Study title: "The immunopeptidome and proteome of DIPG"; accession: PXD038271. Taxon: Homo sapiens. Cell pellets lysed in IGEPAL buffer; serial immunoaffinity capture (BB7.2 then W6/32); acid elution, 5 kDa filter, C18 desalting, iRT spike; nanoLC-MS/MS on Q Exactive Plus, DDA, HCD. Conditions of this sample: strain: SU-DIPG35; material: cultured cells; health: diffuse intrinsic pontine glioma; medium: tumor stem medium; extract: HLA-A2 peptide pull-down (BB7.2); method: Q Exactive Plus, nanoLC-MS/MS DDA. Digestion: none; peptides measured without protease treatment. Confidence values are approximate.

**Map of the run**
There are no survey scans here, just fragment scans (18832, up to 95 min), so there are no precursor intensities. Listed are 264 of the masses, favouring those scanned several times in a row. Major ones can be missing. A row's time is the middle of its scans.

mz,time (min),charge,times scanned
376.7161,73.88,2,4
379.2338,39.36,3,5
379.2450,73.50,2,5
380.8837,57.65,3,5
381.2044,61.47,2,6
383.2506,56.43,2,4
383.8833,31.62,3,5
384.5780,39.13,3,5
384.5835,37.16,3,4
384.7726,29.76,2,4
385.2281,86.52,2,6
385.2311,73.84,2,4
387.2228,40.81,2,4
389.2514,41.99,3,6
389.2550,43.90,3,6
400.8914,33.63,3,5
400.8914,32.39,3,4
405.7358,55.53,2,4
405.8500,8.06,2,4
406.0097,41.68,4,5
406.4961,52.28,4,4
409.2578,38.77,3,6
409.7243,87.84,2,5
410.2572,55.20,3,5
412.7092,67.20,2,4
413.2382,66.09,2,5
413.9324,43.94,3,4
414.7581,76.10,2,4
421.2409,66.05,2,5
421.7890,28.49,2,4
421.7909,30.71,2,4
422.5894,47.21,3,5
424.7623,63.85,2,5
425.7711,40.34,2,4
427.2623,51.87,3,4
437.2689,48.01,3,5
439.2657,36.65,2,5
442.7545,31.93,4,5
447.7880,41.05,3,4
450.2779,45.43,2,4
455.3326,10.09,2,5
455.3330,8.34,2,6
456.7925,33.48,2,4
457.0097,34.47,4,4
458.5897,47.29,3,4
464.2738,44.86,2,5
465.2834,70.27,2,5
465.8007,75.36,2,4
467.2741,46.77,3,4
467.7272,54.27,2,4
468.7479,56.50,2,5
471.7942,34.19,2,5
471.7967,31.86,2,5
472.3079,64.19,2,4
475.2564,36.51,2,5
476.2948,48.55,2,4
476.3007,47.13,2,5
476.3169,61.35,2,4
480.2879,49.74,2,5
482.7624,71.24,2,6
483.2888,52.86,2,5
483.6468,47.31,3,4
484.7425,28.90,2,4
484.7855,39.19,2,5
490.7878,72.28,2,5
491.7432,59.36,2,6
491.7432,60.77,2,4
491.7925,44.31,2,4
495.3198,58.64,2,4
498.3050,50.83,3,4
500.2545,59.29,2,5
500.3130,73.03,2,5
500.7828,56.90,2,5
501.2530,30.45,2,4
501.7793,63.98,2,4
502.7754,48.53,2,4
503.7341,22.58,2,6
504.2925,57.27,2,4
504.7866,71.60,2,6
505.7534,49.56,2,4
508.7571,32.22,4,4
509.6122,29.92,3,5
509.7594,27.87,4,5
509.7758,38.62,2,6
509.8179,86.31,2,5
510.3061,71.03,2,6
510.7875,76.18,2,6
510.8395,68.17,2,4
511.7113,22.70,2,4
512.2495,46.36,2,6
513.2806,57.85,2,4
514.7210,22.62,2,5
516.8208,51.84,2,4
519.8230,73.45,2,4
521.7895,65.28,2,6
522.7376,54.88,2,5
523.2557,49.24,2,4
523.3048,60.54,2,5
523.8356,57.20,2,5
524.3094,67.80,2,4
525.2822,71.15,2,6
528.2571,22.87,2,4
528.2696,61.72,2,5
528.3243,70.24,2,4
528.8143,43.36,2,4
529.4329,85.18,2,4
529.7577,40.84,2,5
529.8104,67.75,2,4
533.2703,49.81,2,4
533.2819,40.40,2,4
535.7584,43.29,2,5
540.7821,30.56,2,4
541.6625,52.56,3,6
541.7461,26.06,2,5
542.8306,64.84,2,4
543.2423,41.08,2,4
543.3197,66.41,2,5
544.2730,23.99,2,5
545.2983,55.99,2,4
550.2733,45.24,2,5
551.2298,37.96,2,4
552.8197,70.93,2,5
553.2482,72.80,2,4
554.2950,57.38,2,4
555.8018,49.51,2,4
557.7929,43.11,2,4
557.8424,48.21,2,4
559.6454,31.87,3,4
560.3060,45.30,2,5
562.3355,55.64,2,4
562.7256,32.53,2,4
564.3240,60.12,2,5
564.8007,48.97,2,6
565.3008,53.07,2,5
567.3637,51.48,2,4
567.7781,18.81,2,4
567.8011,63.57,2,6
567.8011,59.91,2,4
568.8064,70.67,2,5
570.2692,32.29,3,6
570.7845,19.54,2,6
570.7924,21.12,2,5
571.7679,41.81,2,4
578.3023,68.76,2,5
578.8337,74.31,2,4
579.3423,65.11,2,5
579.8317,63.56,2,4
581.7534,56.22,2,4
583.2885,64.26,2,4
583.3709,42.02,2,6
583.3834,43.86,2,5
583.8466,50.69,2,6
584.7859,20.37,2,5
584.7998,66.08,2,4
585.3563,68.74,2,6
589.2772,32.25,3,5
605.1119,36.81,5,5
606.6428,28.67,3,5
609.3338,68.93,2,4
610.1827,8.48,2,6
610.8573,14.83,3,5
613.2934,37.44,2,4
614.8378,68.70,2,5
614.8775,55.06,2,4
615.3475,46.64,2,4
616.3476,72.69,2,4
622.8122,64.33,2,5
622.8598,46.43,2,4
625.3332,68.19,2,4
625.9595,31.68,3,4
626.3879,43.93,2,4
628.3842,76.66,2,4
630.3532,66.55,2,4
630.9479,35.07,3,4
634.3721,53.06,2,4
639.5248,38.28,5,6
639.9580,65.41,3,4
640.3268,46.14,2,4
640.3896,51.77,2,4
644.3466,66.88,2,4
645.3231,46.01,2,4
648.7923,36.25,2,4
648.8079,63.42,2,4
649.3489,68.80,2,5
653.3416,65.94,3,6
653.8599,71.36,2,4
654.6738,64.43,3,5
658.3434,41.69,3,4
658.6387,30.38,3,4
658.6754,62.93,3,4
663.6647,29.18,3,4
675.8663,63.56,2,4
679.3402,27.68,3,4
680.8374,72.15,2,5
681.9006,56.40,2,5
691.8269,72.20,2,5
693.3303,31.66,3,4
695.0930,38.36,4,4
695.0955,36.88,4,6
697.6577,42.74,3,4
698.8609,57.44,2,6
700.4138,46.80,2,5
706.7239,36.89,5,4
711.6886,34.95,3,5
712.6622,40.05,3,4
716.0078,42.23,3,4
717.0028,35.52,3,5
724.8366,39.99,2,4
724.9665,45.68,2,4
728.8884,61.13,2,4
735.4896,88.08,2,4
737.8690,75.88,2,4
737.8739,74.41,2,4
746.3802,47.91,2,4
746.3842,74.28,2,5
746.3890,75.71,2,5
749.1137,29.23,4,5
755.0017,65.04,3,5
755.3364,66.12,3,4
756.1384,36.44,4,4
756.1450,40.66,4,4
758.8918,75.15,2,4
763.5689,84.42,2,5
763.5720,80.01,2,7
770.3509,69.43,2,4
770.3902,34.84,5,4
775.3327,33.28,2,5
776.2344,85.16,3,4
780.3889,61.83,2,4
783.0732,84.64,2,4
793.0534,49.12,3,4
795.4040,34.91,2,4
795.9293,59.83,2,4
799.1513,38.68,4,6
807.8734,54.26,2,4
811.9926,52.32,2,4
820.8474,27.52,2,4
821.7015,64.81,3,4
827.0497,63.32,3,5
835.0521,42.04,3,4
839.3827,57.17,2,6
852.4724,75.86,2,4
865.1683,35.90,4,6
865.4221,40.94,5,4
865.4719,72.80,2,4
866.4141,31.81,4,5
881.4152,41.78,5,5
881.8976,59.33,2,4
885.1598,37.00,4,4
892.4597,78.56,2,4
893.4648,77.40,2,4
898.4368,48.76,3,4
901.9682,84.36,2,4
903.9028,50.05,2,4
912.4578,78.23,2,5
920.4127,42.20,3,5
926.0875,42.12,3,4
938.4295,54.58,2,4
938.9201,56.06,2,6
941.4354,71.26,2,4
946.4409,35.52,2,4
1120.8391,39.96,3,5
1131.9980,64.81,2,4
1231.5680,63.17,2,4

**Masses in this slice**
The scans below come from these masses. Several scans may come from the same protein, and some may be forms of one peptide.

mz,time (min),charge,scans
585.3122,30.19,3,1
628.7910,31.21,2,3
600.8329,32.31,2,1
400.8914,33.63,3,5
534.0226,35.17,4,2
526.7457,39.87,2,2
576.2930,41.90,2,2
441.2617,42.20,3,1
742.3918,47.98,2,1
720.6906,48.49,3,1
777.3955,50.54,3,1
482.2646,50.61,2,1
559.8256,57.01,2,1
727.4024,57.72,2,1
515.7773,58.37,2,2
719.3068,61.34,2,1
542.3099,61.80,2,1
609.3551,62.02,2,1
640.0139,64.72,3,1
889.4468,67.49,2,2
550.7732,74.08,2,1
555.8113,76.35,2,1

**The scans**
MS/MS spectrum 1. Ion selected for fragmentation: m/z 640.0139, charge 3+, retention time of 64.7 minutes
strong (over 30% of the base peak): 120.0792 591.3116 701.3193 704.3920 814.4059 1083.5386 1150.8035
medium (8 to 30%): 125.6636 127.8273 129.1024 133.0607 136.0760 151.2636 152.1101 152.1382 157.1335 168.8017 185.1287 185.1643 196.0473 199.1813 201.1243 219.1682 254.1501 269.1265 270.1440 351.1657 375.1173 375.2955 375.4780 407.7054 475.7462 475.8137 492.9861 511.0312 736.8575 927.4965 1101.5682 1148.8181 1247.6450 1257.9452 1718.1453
Interpreted peaks: 133.06 = y1, 157.13 = int AL-CO, 185.13 = int AL, 201.12 = int LS, 351.17 = b6^2+, 407.71 = b7^2+, 591.31 = y6, 701.32 = b6, 704.39 = y7, 814.41 = b7, 927.50 = b8, 1083.54 = b10-H2O, 1101.57 = b10
Candidate sequences:
- RTDEQALLSSILAKTASN (prob. 90%)
From: Ragulator complex protein LAMTOR1 (LAMTOR1, Q6IAA8)

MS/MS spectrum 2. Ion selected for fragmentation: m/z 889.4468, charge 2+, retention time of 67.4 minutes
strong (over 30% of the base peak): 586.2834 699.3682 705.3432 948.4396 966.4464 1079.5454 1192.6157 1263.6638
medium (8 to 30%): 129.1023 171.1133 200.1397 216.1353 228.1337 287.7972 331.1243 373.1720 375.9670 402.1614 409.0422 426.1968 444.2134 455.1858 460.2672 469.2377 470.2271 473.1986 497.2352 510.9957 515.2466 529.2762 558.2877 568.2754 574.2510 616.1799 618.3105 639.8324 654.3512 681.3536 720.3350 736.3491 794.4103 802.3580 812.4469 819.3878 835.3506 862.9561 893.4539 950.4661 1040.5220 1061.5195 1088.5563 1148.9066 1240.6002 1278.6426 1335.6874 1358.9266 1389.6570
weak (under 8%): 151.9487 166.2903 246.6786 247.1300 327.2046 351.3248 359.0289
Interpreted peaks: 171.11 = b2, 216.14 = int SK, 247.13 = y2, 327.20 = int AAAL, 331.12 = int GSDA, 373.17 = b4, 426.20 = b5-H2O, 444.21 = b5, 497.24 = b6-H2O, 515.25 = b6, 558.29 = a7, 568.28 = b7-H2O, 586.28 = b7, 618.31 = y5, 681.35 = b8-H2O, 699.37 = b8, 705.34 = y6, 802.36 = y7-NH3, 812.45 = b9, 819.39 = y7, 948.44 = y8-H2O, 966.45 = y8, 1061.52 = y9-H2O, 1079.55 = y9, 1192.62 = y10, 1263.66 = y11
Candidate sequences:
- LGSDAAALLFNSKNEDL (prob. 99%)
From: Lanosterol 14-alpha demethylase (CYP51A1, Q16850)

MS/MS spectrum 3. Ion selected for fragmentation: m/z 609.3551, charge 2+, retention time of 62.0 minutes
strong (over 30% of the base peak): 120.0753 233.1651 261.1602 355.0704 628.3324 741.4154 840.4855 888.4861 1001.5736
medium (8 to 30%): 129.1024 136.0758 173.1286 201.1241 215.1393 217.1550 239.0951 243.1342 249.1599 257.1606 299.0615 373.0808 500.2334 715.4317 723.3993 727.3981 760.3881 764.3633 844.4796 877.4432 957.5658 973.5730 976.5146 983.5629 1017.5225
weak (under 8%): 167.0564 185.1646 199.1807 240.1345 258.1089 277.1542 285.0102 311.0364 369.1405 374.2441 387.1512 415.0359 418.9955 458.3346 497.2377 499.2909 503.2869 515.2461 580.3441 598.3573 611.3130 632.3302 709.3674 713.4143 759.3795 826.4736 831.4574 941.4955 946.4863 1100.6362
Interpreted peaks: 217.16 = y2, 233.17 = a2, 261.16 = b2, 369.14 = int EEQ-H2O, 374.24 = b3, 387.15 = int EEQ, 458.33 = y4, 499.29 = int EQKI, 500.23 = int IEEQ, 503.29 = b4, 515.25 = int EEQK, 632.33 = b5, 715.43 = y6, 760.39 = b6, 826.47 = y7-H2O, 844.48 = y7, 888.49 = b7, 957.57 = y8, 973.57 = a8, 983.56 = b8-H2O, 1001.57 = b8, 1100.64 = b9
Candidate sequences:
- FLIEEQKIVV (prob. 99%)
From: Large ribosomal subunit protein eL34 (RPL34, P49207)

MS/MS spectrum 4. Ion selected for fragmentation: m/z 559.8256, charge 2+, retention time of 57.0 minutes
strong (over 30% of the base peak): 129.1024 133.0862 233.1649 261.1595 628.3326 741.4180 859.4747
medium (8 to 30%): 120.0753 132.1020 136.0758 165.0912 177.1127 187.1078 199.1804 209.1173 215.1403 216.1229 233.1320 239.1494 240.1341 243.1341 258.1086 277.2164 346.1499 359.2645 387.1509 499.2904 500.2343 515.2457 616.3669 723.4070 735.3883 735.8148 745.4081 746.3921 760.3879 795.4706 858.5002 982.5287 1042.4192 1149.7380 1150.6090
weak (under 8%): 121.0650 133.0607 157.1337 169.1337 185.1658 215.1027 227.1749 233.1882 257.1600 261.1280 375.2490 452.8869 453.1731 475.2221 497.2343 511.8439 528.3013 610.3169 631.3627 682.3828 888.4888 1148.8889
Against scan 3, this peptide measures about 99.06 Da lighter. Shared peaks include scan 3's b2, b6 and b7. Shifted by that mass: that scan's y6 to 616.37 (y5 here), y7 to 745.41 (y6 here), y8 to 858.50 (y7 here).
Interpreted peaks: 233.16 = a2, 261.16 = b2, 359.26 = y3, 387.15 = int EEQ, 499.29 = int EQKI, 500.23 = int IEEQ, 515.25 = int EEQK, 616.37 = y5, 745.41 = y6, 760.39 = b6, 858.50 = y7, 888.49 = b7
Candidate sequences:
- FLIEEQKIV (prob. 99%)
From: Large ribosomal subunit protein eL34 (RPL34, P49207)

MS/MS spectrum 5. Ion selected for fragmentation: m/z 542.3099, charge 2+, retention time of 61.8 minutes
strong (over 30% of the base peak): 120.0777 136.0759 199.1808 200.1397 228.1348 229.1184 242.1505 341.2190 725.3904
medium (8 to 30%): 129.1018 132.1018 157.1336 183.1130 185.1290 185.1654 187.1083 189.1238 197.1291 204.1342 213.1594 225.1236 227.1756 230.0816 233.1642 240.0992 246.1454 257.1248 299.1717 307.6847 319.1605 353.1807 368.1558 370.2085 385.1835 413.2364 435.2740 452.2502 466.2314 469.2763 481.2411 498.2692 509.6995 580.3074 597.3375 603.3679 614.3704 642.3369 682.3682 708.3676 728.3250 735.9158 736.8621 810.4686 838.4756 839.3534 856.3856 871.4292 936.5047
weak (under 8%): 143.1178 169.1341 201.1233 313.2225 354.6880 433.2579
Interpreted peaks: 200.14 = a2, 228.13 = b2, 229.12 = y2-NH3, 246.15 = y2, 313.22 = a3, 341.22 = b3, 370.21 = int LQQ, 385.18 = int QQQ, 452.25 = b4-NH3, 469.28 = b4, 498.27 = int LQQQ, 580.31 = b5-NH3, 597.34 = b5, 708.37 = b6-NH3, 725.39 = b6, 838.48 = b7
Candidate sequences:
- NLLQQQIQV (prob. 99%)
From: Transcription factor SOX-5 (SOX5, P35711) (or a close relative)

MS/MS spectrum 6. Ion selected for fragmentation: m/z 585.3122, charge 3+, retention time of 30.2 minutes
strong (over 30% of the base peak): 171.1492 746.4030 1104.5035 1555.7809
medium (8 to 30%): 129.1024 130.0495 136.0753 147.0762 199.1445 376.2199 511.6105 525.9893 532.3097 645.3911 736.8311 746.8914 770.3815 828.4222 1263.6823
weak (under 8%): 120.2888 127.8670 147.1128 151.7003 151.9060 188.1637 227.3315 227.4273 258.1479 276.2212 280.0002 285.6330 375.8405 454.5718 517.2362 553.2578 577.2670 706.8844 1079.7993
Interpreted peaks: 129.10 = y1-H2O, 136.08 = Imm-Y, 147.11 = y1, 171.15 = a2, 199.14 = b2, 258.15 = y2-NH3, 376.22 = y3, 532.31 = y5, 645.39 = y6, 1263.68 = y11, 1555.78 = y13
Candidate sequences:
- VVYENM[Oxidation]KQTLGVTQK (prob. 90%)
From: Mitochondrial adenyl nucleotide antiporter SLC25A24 (SLC25A24, Q6NUK1)

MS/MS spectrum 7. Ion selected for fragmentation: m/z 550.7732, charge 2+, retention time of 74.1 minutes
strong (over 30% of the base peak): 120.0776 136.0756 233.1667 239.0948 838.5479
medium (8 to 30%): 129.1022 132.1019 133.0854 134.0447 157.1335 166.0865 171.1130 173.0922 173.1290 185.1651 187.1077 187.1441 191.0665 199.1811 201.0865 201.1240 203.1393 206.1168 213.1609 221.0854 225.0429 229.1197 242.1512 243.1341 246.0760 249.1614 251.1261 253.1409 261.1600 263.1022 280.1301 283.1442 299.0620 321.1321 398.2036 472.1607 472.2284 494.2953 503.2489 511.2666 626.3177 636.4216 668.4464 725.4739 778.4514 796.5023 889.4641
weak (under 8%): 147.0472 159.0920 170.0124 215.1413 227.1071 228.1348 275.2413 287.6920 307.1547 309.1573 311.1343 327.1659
Interpreted peaks: none made
Candidate sequences: no confident match

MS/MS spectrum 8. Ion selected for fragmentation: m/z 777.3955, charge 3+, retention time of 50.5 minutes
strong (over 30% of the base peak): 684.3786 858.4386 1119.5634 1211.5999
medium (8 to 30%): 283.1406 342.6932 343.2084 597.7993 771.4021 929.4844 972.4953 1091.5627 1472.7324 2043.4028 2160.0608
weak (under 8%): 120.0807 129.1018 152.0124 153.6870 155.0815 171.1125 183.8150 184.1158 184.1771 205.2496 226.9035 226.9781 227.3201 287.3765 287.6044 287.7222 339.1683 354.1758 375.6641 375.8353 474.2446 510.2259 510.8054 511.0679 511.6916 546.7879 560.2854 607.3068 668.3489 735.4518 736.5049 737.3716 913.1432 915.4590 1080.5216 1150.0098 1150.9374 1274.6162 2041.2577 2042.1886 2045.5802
Interpreted peaks: 120.08 = Imm-F, 155.08 = int GP, 171.11 = b2, 283.14 = int PGQ, 342.69 = y7^2+, 354.18 = int PGQA, 474.24 = y5, 560.29 = b11^2+, 597.80 = y13-NH3^2+, 684.38 = y7, 771.40 = y8, 858.44 = y9, 915.46 = b9, 929.48 = y10, 972.50 = b10, 1080.52 = y22^2+, 1091.56 = a11, 1119.56 = b11, 1211.60 = y13, 1472.73 = b15, 2160.06 = y22
Candidate sequences:
- VASGPFREAGFPGQASSPLGRANG (prob. 90%)
From: Atypical kinase COQ8A, mitochondrial (COQ8A, Q8NI60)

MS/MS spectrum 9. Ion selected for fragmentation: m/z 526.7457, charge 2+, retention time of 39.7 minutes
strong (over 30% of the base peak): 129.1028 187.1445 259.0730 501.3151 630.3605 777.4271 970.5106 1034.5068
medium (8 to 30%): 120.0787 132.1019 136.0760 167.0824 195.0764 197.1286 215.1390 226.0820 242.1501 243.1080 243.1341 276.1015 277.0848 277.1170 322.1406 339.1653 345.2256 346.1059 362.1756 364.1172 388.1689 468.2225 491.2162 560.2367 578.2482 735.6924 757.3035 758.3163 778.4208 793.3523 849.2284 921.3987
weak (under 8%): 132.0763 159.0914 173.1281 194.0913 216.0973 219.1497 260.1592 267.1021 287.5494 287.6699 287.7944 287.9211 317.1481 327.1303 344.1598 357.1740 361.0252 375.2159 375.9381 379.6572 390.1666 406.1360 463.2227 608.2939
Interpreted peaks: 132.10 = y1, 187.14 = a2, 197.13 = b2-H2O, 215.14 = b2, 242.15 = y2-H2O, 243.13 = y2-NH3, 260.16 = y2, 344.16 = b3-H2O, 346.11 = int M[Oxidation]ES-H2O, 357.17 = y3-NH3, 362.18 = b3, 364.12 = int M[Oxidation]ES, 390.17 = int LM[Oxidation]E, 463.22 = a4, 491.22 = b4, 560.24 = b5-H2O, 578.25 = b5, 921.40 = b8
Candidate sequences:
- TLM[Oxidation]ESTNQL (prob. 99%)
From: A-kinase anchor protein SPHKAP (SPHKAP, Q2M3C7)

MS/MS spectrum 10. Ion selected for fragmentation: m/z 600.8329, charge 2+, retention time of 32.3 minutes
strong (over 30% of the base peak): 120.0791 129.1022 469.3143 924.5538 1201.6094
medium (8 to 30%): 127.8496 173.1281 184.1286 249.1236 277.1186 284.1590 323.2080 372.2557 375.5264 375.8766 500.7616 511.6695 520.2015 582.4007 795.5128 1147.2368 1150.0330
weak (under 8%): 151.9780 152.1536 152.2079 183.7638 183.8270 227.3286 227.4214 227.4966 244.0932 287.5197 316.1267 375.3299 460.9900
Interpreted peaks: 120.08 = Imm-F, 129.10 = y1-H2O, 244.09 = int EN, 249.12 = a2, 277.12 = b2, 323.21 = int PPK, 372.26 = y3, 469.31 = y4, 520.20 = b4, 582.40 = y5, 795.51 = y7, 924.55 = y8
Candidate sequences:
- FEENVLPPKK (prob. 99%)
From: Golgi-associated plant pathogenesis-related protein 1 (GLIPR2, Q9H4G4)

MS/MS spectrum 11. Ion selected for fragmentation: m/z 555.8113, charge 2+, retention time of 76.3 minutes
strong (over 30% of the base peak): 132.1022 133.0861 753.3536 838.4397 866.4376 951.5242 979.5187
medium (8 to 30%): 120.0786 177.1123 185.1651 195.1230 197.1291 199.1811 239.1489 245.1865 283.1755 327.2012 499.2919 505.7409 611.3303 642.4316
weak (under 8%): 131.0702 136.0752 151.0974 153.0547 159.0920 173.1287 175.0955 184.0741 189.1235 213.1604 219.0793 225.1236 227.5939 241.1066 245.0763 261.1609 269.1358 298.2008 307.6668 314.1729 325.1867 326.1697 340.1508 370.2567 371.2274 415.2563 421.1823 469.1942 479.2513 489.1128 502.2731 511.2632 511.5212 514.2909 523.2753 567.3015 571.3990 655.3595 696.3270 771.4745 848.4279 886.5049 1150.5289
Interpreted peaks: 132.10 = y1, 197.13 = a2, 225.12 = b2, 245.08 = int DE, 245.19 = y2, 340.15 = b3, 469.19 = b4, 571.40 = y5, 642.43 = y6, 696.33 = b6, 753.35 = b7, 771.47 = y7, 838.44 = a8, 848.43 = b8-H2O, 866.44 = b8, 886.50 = y8, 951.52 = a9, 979.52 = b9
Candidate sequences:
- [Gln->pyro-Glu]-QLDEARGLLL (prob. 99%)
From: E3 ubiquitin-protein ligase BRE1B (RNF40, O75150)

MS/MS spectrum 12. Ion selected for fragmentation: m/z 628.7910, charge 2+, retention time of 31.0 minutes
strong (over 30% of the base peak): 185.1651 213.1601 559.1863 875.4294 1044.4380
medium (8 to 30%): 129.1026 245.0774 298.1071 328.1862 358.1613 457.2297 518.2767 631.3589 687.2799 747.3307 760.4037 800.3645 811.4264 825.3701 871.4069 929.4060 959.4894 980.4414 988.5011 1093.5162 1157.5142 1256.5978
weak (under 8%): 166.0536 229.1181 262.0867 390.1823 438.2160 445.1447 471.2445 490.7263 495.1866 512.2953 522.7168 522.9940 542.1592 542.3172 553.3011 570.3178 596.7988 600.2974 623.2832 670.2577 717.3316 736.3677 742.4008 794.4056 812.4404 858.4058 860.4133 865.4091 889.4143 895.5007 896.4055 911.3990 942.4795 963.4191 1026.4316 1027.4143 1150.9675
Interpreted peaks: 185.17 = a2, 213.16 = b2, 229.12 = int LD, 245.08 = int DE, 328.19 = b3, 358.16 = int LDE, 457.23 = b4, 522.72 = y8^2+, 570.32 = b5, 670.26 = y5-NH3, 687.28 = y5, 800.36 = y6, 911.40 = y7-H2O, 929.41 = y7, 1026.43 = y8-H2O, 1027.41 = y8-NH3, 1044.44 = y8, 1157.51 = y9
Candidate sequences:
- VLDELQHYCH (prob. 99%)
From: Cyclin-dependent kinase-like 3 (CDKL3, Q8IVW4)

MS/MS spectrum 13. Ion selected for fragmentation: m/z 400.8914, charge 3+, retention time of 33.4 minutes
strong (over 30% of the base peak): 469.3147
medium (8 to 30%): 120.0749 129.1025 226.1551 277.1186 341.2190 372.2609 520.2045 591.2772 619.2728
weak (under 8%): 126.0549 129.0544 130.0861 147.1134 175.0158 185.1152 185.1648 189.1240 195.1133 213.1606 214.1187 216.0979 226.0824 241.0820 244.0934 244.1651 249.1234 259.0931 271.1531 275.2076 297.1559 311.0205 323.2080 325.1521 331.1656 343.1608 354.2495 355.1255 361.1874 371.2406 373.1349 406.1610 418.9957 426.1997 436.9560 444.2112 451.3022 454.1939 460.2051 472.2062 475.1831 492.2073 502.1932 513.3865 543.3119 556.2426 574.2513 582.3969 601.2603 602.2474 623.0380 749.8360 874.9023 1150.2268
The same neutral mass as scan 10, in a different charge state. The peaks in common include that scan's b2, b4, y3, y4 and y5.
Interpreted peaks: 129.10 = y1-H2O, 130.09 = y1-NH3, 147.11 = y1, 185.16 = int VL-CO, 195.11 = int PP, 213.16 = int VL, 214.12 = int NV, 216.10 = int EN-CO, 226.08 = int EN-H2O, 226.16 = int PK, 241.08 = int EE-H2O, 244.09 = int EN, 249.12 = a2, 259.09 = int EE, 275.21 = y2, 277.12 = b2, 323.21 = int PPK, 325.15 = int ENV-H2O, 343.16 = int ENV, 354.25 = y3-H2O, 355.13 = int EEN-H2O, 372.26 = y3, 373.13 = int EEN, 406.16 = b3, 451.30 = y4-H2O, 469.31 = y4, 472.21 = int EENV, 492.21 = a4, 502.19 = b4-H2O, 520.20 = b4, 582.40 = y5, 591.28 = a5, 601.26 = b5-H2O, 602.25 = b5-NH3, 619.27 = b5
Candidate sequences:
- FEENVLPPKK (prob. 99%)
From: Golgi-associated plant pathogenesis-related protein 1 (GLIPR2, Q9H4G4)

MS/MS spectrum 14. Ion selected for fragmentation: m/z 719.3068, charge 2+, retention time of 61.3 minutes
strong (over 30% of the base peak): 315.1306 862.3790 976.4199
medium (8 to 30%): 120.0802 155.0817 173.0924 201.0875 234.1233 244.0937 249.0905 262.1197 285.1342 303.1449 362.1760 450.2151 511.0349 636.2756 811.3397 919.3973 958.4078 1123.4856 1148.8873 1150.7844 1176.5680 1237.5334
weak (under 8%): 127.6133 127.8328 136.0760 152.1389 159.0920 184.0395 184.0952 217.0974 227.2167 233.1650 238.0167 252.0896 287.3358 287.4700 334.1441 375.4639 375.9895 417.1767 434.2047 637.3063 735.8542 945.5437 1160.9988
Interpreted peaks: 120.08 = Imm-F, 155.08 = int GP, 173.09 = a2, 201.09 = b2, 234.12 = int NF-CO, 244.09 = int EN, 262.12 = int NF, 285.13 = y2-H2O, 303.14 = y2, 315.13 = b3, 450.22 = y3, 636.28 = y5, 862.38 = y7, 919.40 = y8, 958.41 = y9-H2O, 976.42 = y9, 1123.49 = y10, 1237.53 = y11
Candidate sequences:
- AENFGGPEGEFHF (prob. 99%)
From: Atypical kinase COQ8A, mitochondrial (COQ8A, Q8NI60)

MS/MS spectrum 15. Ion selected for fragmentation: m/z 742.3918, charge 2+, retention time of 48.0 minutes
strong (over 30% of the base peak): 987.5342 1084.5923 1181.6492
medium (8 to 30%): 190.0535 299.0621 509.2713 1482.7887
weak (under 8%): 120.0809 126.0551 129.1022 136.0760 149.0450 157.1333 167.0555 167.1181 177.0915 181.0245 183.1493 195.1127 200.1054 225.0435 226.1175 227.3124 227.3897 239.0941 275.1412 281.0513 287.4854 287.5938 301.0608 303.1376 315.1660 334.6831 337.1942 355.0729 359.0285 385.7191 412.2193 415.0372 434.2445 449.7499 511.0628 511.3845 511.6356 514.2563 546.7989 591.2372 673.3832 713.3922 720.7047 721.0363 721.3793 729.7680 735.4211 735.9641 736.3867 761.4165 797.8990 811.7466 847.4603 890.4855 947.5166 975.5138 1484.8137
Interpreted peaks: 167.12 = int PP-CO, 190.05 = b1, 195.11 = int PP, 200.11 = y2-H2O, 226.12 = int QP, 275.14 = a2, 303.14 = b2, 315.17 = y3, 412.22 = y4, 509.27 = y5, 673.38 = int PPPPRQ, 847.46 = b7, 890.49 = y8, 947.52 = a8, 975.51 = b8, 987.53 = y9, 1084.59 = y10, 1181.65 = y11
Candidate sequences:
- [Acetyl]-M[Oxidation]LPPPPRQPPPQA (prob. 99%)
From: MARVEL domain-containing protein 1 (MARVELD1, Q9BSK0)

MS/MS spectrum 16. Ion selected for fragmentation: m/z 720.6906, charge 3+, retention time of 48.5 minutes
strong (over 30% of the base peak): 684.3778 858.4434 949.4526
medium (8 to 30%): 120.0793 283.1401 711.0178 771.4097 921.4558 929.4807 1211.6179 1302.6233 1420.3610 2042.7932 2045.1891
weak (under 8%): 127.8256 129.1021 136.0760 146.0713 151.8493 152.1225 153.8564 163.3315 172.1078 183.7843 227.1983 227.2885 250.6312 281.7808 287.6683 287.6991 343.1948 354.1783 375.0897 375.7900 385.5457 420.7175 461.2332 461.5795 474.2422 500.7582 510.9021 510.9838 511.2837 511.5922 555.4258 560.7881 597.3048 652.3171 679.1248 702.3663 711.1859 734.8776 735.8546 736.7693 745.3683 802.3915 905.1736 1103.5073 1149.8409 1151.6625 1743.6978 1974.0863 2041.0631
Compared with scan 8, this peptide measures about 170.11 Da lighter. Recurring here: that scan's y5, y7, y8, y9, y10 and y13. Moved by the same mass: that scan's b10 to 802.39 (b8 here), b11 to 949.45 (b9 here), b15 to 1302.62 (b13 here).
Interpreted peaks: 120.08 = Imm-F, 283.14 = int PGQ, 354.18 = int PGQA, 420.72 = y9-H2O^2+, 474.24 = y5, 597.30 = y13-H2O^2+, 684.38 = y7, 734.88 = y16-H2O^2+, 745.37 = b7, 771.41 = y8, 802.39 = b8, 858.44 = y9, 921.46 = a9, 929.48 = y10, 949.45 = b9, 1211.62 = y13, 1302.62 = b13
Candidate sequences:
- SGPFREAGFPGQASSPLGRANG (prob. 90%)
From: Atypical kinase COQ8A, mitochondrial (COQ8A, Q8NI60)

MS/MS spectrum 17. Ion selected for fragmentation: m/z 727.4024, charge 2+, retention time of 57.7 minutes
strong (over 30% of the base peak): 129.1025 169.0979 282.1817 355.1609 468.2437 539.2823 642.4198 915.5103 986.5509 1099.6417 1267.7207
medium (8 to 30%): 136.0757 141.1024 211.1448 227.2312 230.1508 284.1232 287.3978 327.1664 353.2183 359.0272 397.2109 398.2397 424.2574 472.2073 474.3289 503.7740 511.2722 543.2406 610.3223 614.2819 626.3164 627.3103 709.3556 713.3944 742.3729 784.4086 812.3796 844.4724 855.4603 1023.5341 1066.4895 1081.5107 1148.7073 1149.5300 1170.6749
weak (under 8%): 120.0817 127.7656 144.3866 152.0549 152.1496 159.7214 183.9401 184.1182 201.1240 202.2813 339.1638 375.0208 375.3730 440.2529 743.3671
Interpreted peaks: 141.10 = int PA-CO, 169.10 = int PA, 230.15 = int TK, 282.18 = int PAI, 284.12 = b3, 327.17 = a4, 353.22 = int PAIA, 355.16 = b4, 397.21 = int DPAI, 398.24 = int PATK, 424.26 = int PAIAA, 440.25 = a5, 468.24 = b5, 474.33 = y4, 539.28 = b6, 610.32 = b7, 642.42 = y6, 812.38 = b9, 844.47 = y8, 915.51 = y9, 986.55 = y10, 1081.51 = b12, 1099.64 = y11, 1170.67 = y12, 1267.72 = y13
Candidate sequences:
- ADPAIAASDPATKLL (prob. 99%)
From: A-kinase anchor protein 12 (AKAP12, Q02952)

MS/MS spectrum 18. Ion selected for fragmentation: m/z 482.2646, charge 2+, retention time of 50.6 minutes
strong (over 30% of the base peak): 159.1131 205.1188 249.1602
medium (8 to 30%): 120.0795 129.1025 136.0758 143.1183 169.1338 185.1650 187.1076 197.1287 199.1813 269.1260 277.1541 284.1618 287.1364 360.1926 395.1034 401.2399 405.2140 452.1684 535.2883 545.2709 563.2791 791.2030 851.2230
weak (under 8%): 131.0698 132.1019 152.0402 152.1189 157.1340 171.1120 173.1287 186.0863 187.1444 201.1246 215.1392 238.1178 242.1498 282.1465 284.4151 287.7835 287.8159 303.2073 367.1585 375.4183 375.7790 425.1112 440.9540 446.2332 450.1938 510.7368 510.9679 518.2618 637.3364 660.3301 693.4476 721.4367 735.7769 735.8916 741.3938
Interpreted peaks: 136.08 = Imm-Y, 187.11 = y2-H2O, 205.12 = y2, 249.16 = a2, 269.13 = int QGT-H2O, 277.15 = b2, 284.16 = int PVS, 287.14 = int QGT, 401.24 = y4, 405.21 = b3, 535.29 = a5, 545.27 = b5-H2O, 563.28 = b5, 660.33 = b6, 741.39 = b7-H2O
Candidate sequences:
- YIQGTPVSV (prob. 98%)
From: Semaphorin-6D (SEMA6D, Q8NFY4)

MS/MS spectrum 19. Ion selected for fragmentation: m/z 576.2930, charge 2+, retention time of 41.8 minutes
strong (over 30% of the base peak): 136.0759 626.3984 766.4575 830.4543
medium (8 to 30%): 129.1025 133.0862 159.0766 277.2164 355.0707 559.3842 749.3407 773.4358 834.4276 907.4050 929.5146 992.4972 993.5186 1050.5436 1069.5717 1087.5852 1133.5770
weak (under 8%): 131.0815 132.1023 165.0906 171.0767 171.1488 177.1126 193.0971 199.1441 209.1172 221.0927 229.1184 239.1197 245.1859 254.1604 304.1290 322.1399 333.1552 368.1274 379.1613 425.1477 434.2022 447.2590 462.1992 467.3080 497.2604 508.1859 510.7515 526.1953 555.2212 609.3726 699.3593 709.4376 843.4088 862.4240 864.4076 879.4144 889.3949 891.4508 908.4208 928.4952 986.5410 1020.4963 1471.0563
Interpreted peaks: 131.08 = a2, 132.10 = y1, 136.08 = Imm-Y, 159.08 = b2, 193.10 = int GY-CO, 221.09 = int GY, 245.19 = y2, 254.16 = int PR, 304.13 = b3-H2O, 322.14 = b3, 368.13 = int YGM[Oxidation], 379.16 = b4, 425.15 = int GYGM[Oxidation], 462.20 = b5-CH4SO, 497.26 = y8^2+, 508.19 = b5-H2O, 510.75 = b9^2+, 526.20 = b5, 609.37 = y5-NH3, 626.40 = y5, 709.44 = y6-CH4SO, 766.46 = y7-CH4SO, 773.44 = y6, 830.45 = y7, 843.41 = b8-CH4SO, 879.41 = a8, 889.39 = b8-H2O, 907.41 = b8, 929.51 = y8-CH4SO, 986.54 = y9-CH4SO, 992.50 = a9, 993.52 = y8, 1020.50 = b9, 1050.54 = y9
Candidate sequences:
- TGYGM[Oxidation]PRQIL (prob. 99%)
From: Transgelin-2 (TAGLN2, P37802)

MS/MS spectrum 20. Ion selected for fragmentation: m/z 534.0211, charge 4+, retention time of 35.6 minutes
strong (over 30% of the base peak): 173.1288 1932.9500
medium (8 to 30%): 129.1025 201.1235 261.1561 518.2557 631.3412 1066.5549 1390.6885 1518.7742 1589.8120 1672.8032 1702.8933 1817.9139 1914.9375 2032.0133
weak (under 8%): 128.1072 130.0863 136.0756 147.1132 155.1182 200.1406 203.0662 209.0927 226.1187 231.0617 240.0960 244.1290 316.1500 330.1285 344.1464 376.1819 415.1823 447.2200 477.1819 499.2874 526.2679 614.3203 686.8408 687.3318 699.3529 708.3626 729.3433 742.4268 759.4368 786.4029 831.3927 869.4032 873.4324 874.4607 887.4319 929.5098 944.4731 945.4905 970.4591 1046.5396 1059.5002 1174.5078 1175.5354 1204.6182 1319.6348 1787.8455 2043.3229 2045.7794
Interpreted peaks: none made
Candidate sequences: not identified

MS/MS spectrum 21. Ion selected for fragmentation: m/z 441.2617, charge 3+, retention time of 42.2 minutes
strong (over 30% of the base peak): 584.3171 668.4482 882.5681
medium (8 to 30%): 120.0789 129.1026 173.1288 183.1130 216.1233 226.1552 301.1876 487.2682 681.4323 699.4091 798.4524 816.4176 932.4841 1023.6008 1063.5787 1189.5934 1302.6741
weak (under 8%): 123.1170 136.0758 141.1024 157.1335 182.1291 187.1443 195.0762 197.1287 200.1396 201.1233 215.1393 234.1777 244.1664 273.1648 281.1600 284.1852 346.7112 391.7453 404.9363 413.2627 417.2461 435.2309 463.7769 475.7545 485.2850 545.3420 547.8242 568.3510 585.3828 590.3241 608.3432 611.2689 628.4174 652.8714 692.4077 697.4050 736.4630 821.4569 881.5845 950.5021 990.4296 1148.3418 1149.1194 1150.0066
Interpreted peaks: 129.10 = y1-H2O, 200.14 = a2, 226.16 = y2-H2O, 244.17 = y2, 281.16 = b3-H2O, 301.19 = y3, 463.78 = y8^2+, 487.27 = y4, 547.82 = y10^2+, 584.32 = y5, 608.34 = b6-NH3, 697.41 = y6, 798.45 = y7, 1023.60 = y9
Candidate sequences:
- QVAPKTLPWGPK (prob. 99%)
From: Vigilin (HDLBP, Q00341)

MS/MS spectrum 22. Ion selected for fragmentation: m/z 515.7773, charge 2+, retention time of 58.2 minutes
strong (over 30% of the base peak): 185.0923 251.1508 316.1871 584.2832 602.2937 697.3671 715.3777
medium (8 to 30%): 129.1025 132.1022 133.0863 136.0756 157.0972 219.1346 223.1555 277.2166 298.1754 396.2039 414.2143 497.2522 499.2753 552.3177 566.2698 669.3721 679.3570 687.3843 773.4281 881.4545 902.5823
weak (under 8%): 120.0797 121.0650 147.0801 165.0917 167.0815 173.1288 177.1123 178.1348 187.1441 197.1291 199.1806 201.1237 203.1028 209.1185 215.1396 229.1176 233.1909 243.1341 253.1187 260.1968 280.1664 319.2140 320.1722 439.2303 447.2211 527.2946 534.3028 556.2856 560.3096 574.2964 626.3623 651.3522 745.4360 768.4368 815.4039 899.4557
Interpreted peaks: 132.10 = y1, 136.08 = Imm-Y, 157.10 = int PS-CO, 167.08 = int PS-H2O, 185.09 = int PS, 201.12 = y2-H2O, 219.13 = y2, 223.16 = a2, 251.15 = b2, 298.18 = y3-H2O, 316.19 = y3, 396.20 = b3-H2O, 414.21 = b3, 497.25 = b4-H2O, 574.30 = a5, 584.28 = b5-H2O, 602.29 = b5, 687.38 = a6, 697.37 = b6-H2O, 715.38 = b6, 881.45 = b8-H2O, 899.46 = b8
Candidate sequences:
- HLYTSLPSL (prob. 99%)
From: Transcription cofactor vestigial-like protein 4 (VGLL4, Q14135)

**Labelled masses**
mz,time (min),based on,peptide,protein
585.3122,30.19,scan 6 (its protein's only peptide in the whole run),VVYENM[Oxidation]KQTLGVTQK,SLC25A24 (rests on one peptide)
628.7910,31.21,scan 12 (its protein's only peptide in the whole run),VLDELQHYCH,CDKL3 (rests on one peptide)
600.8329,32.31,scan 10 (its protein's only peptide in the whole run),FEENVLPPKK,GLIPR2 (rests on one peptide)
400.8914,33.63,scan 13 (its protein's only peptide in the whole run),FEENVLPPKK,GLIPR2 (rests on one peptide)
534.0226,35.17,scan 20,unlabelled,-
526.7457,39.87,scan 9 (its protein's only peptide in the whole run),TLM[Oxidation]ESTNQL,SPHKAP (rests on one peptide)
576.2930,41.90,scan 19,TGYGM[Oxidation]PRQIL,TAGLN2
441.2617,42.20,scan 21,QVAPKTLPWGPK,HDLBP
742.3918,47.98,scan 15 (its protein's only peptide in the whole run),[Acetyl]-M[Oxidation]LPPPPRQPPPQA,MARVELD1 (rests on one peptide)
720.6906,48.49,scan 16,SGPFREAGFPGQASSPLGRANG,COQ8A
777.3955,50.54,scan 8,VASGPFREAGFPGQASSPLGRANG,COQ8A
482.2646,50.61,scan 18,YIQGTPVSV,SEMA6D
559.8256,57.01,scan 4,FLIEEQKIV,RPL34
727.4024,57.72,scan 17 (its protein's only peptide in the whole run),ADPAIAASDPATKLL,AKAP12 (rests on one peptide)
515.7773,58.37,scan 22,HLYTSLPSL,VGLL4
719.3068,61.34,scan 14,AENFGGPEGEFHF,COQ8A
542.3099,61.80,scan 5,NLLQQQIQV,SOX5 (or a close relative)
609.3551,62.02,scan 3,FLIEEQKIVV,RPL34
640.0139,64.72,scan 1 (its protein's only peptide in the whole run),RTDEQALLSSILAKTASN,LAMTOR1 (rests on one peptide)
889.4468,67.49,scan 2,LGSDAAALLFNSKNEDL,CYP51A1
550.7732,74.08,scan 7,unlabelled,-
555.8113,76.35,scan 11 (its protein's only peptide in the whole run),[Gln->pyro-Glu]-QLDEARGLLL,RNF40 (rests on one peptide)

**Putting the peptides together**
- Scans 3 and 4: 2 peptides of Large ribosomal subunit protein eL34 (RPL34, P49207). These scans cover residues 95-104 of its 117 residues.
- Scans 8, 14 and 16: 3 peptides of Atypical kinase COQ8A, mitochondrial (COQ8A, Q8NI60). These scans cover residues 69-81 and 120-143 of its 647 residues.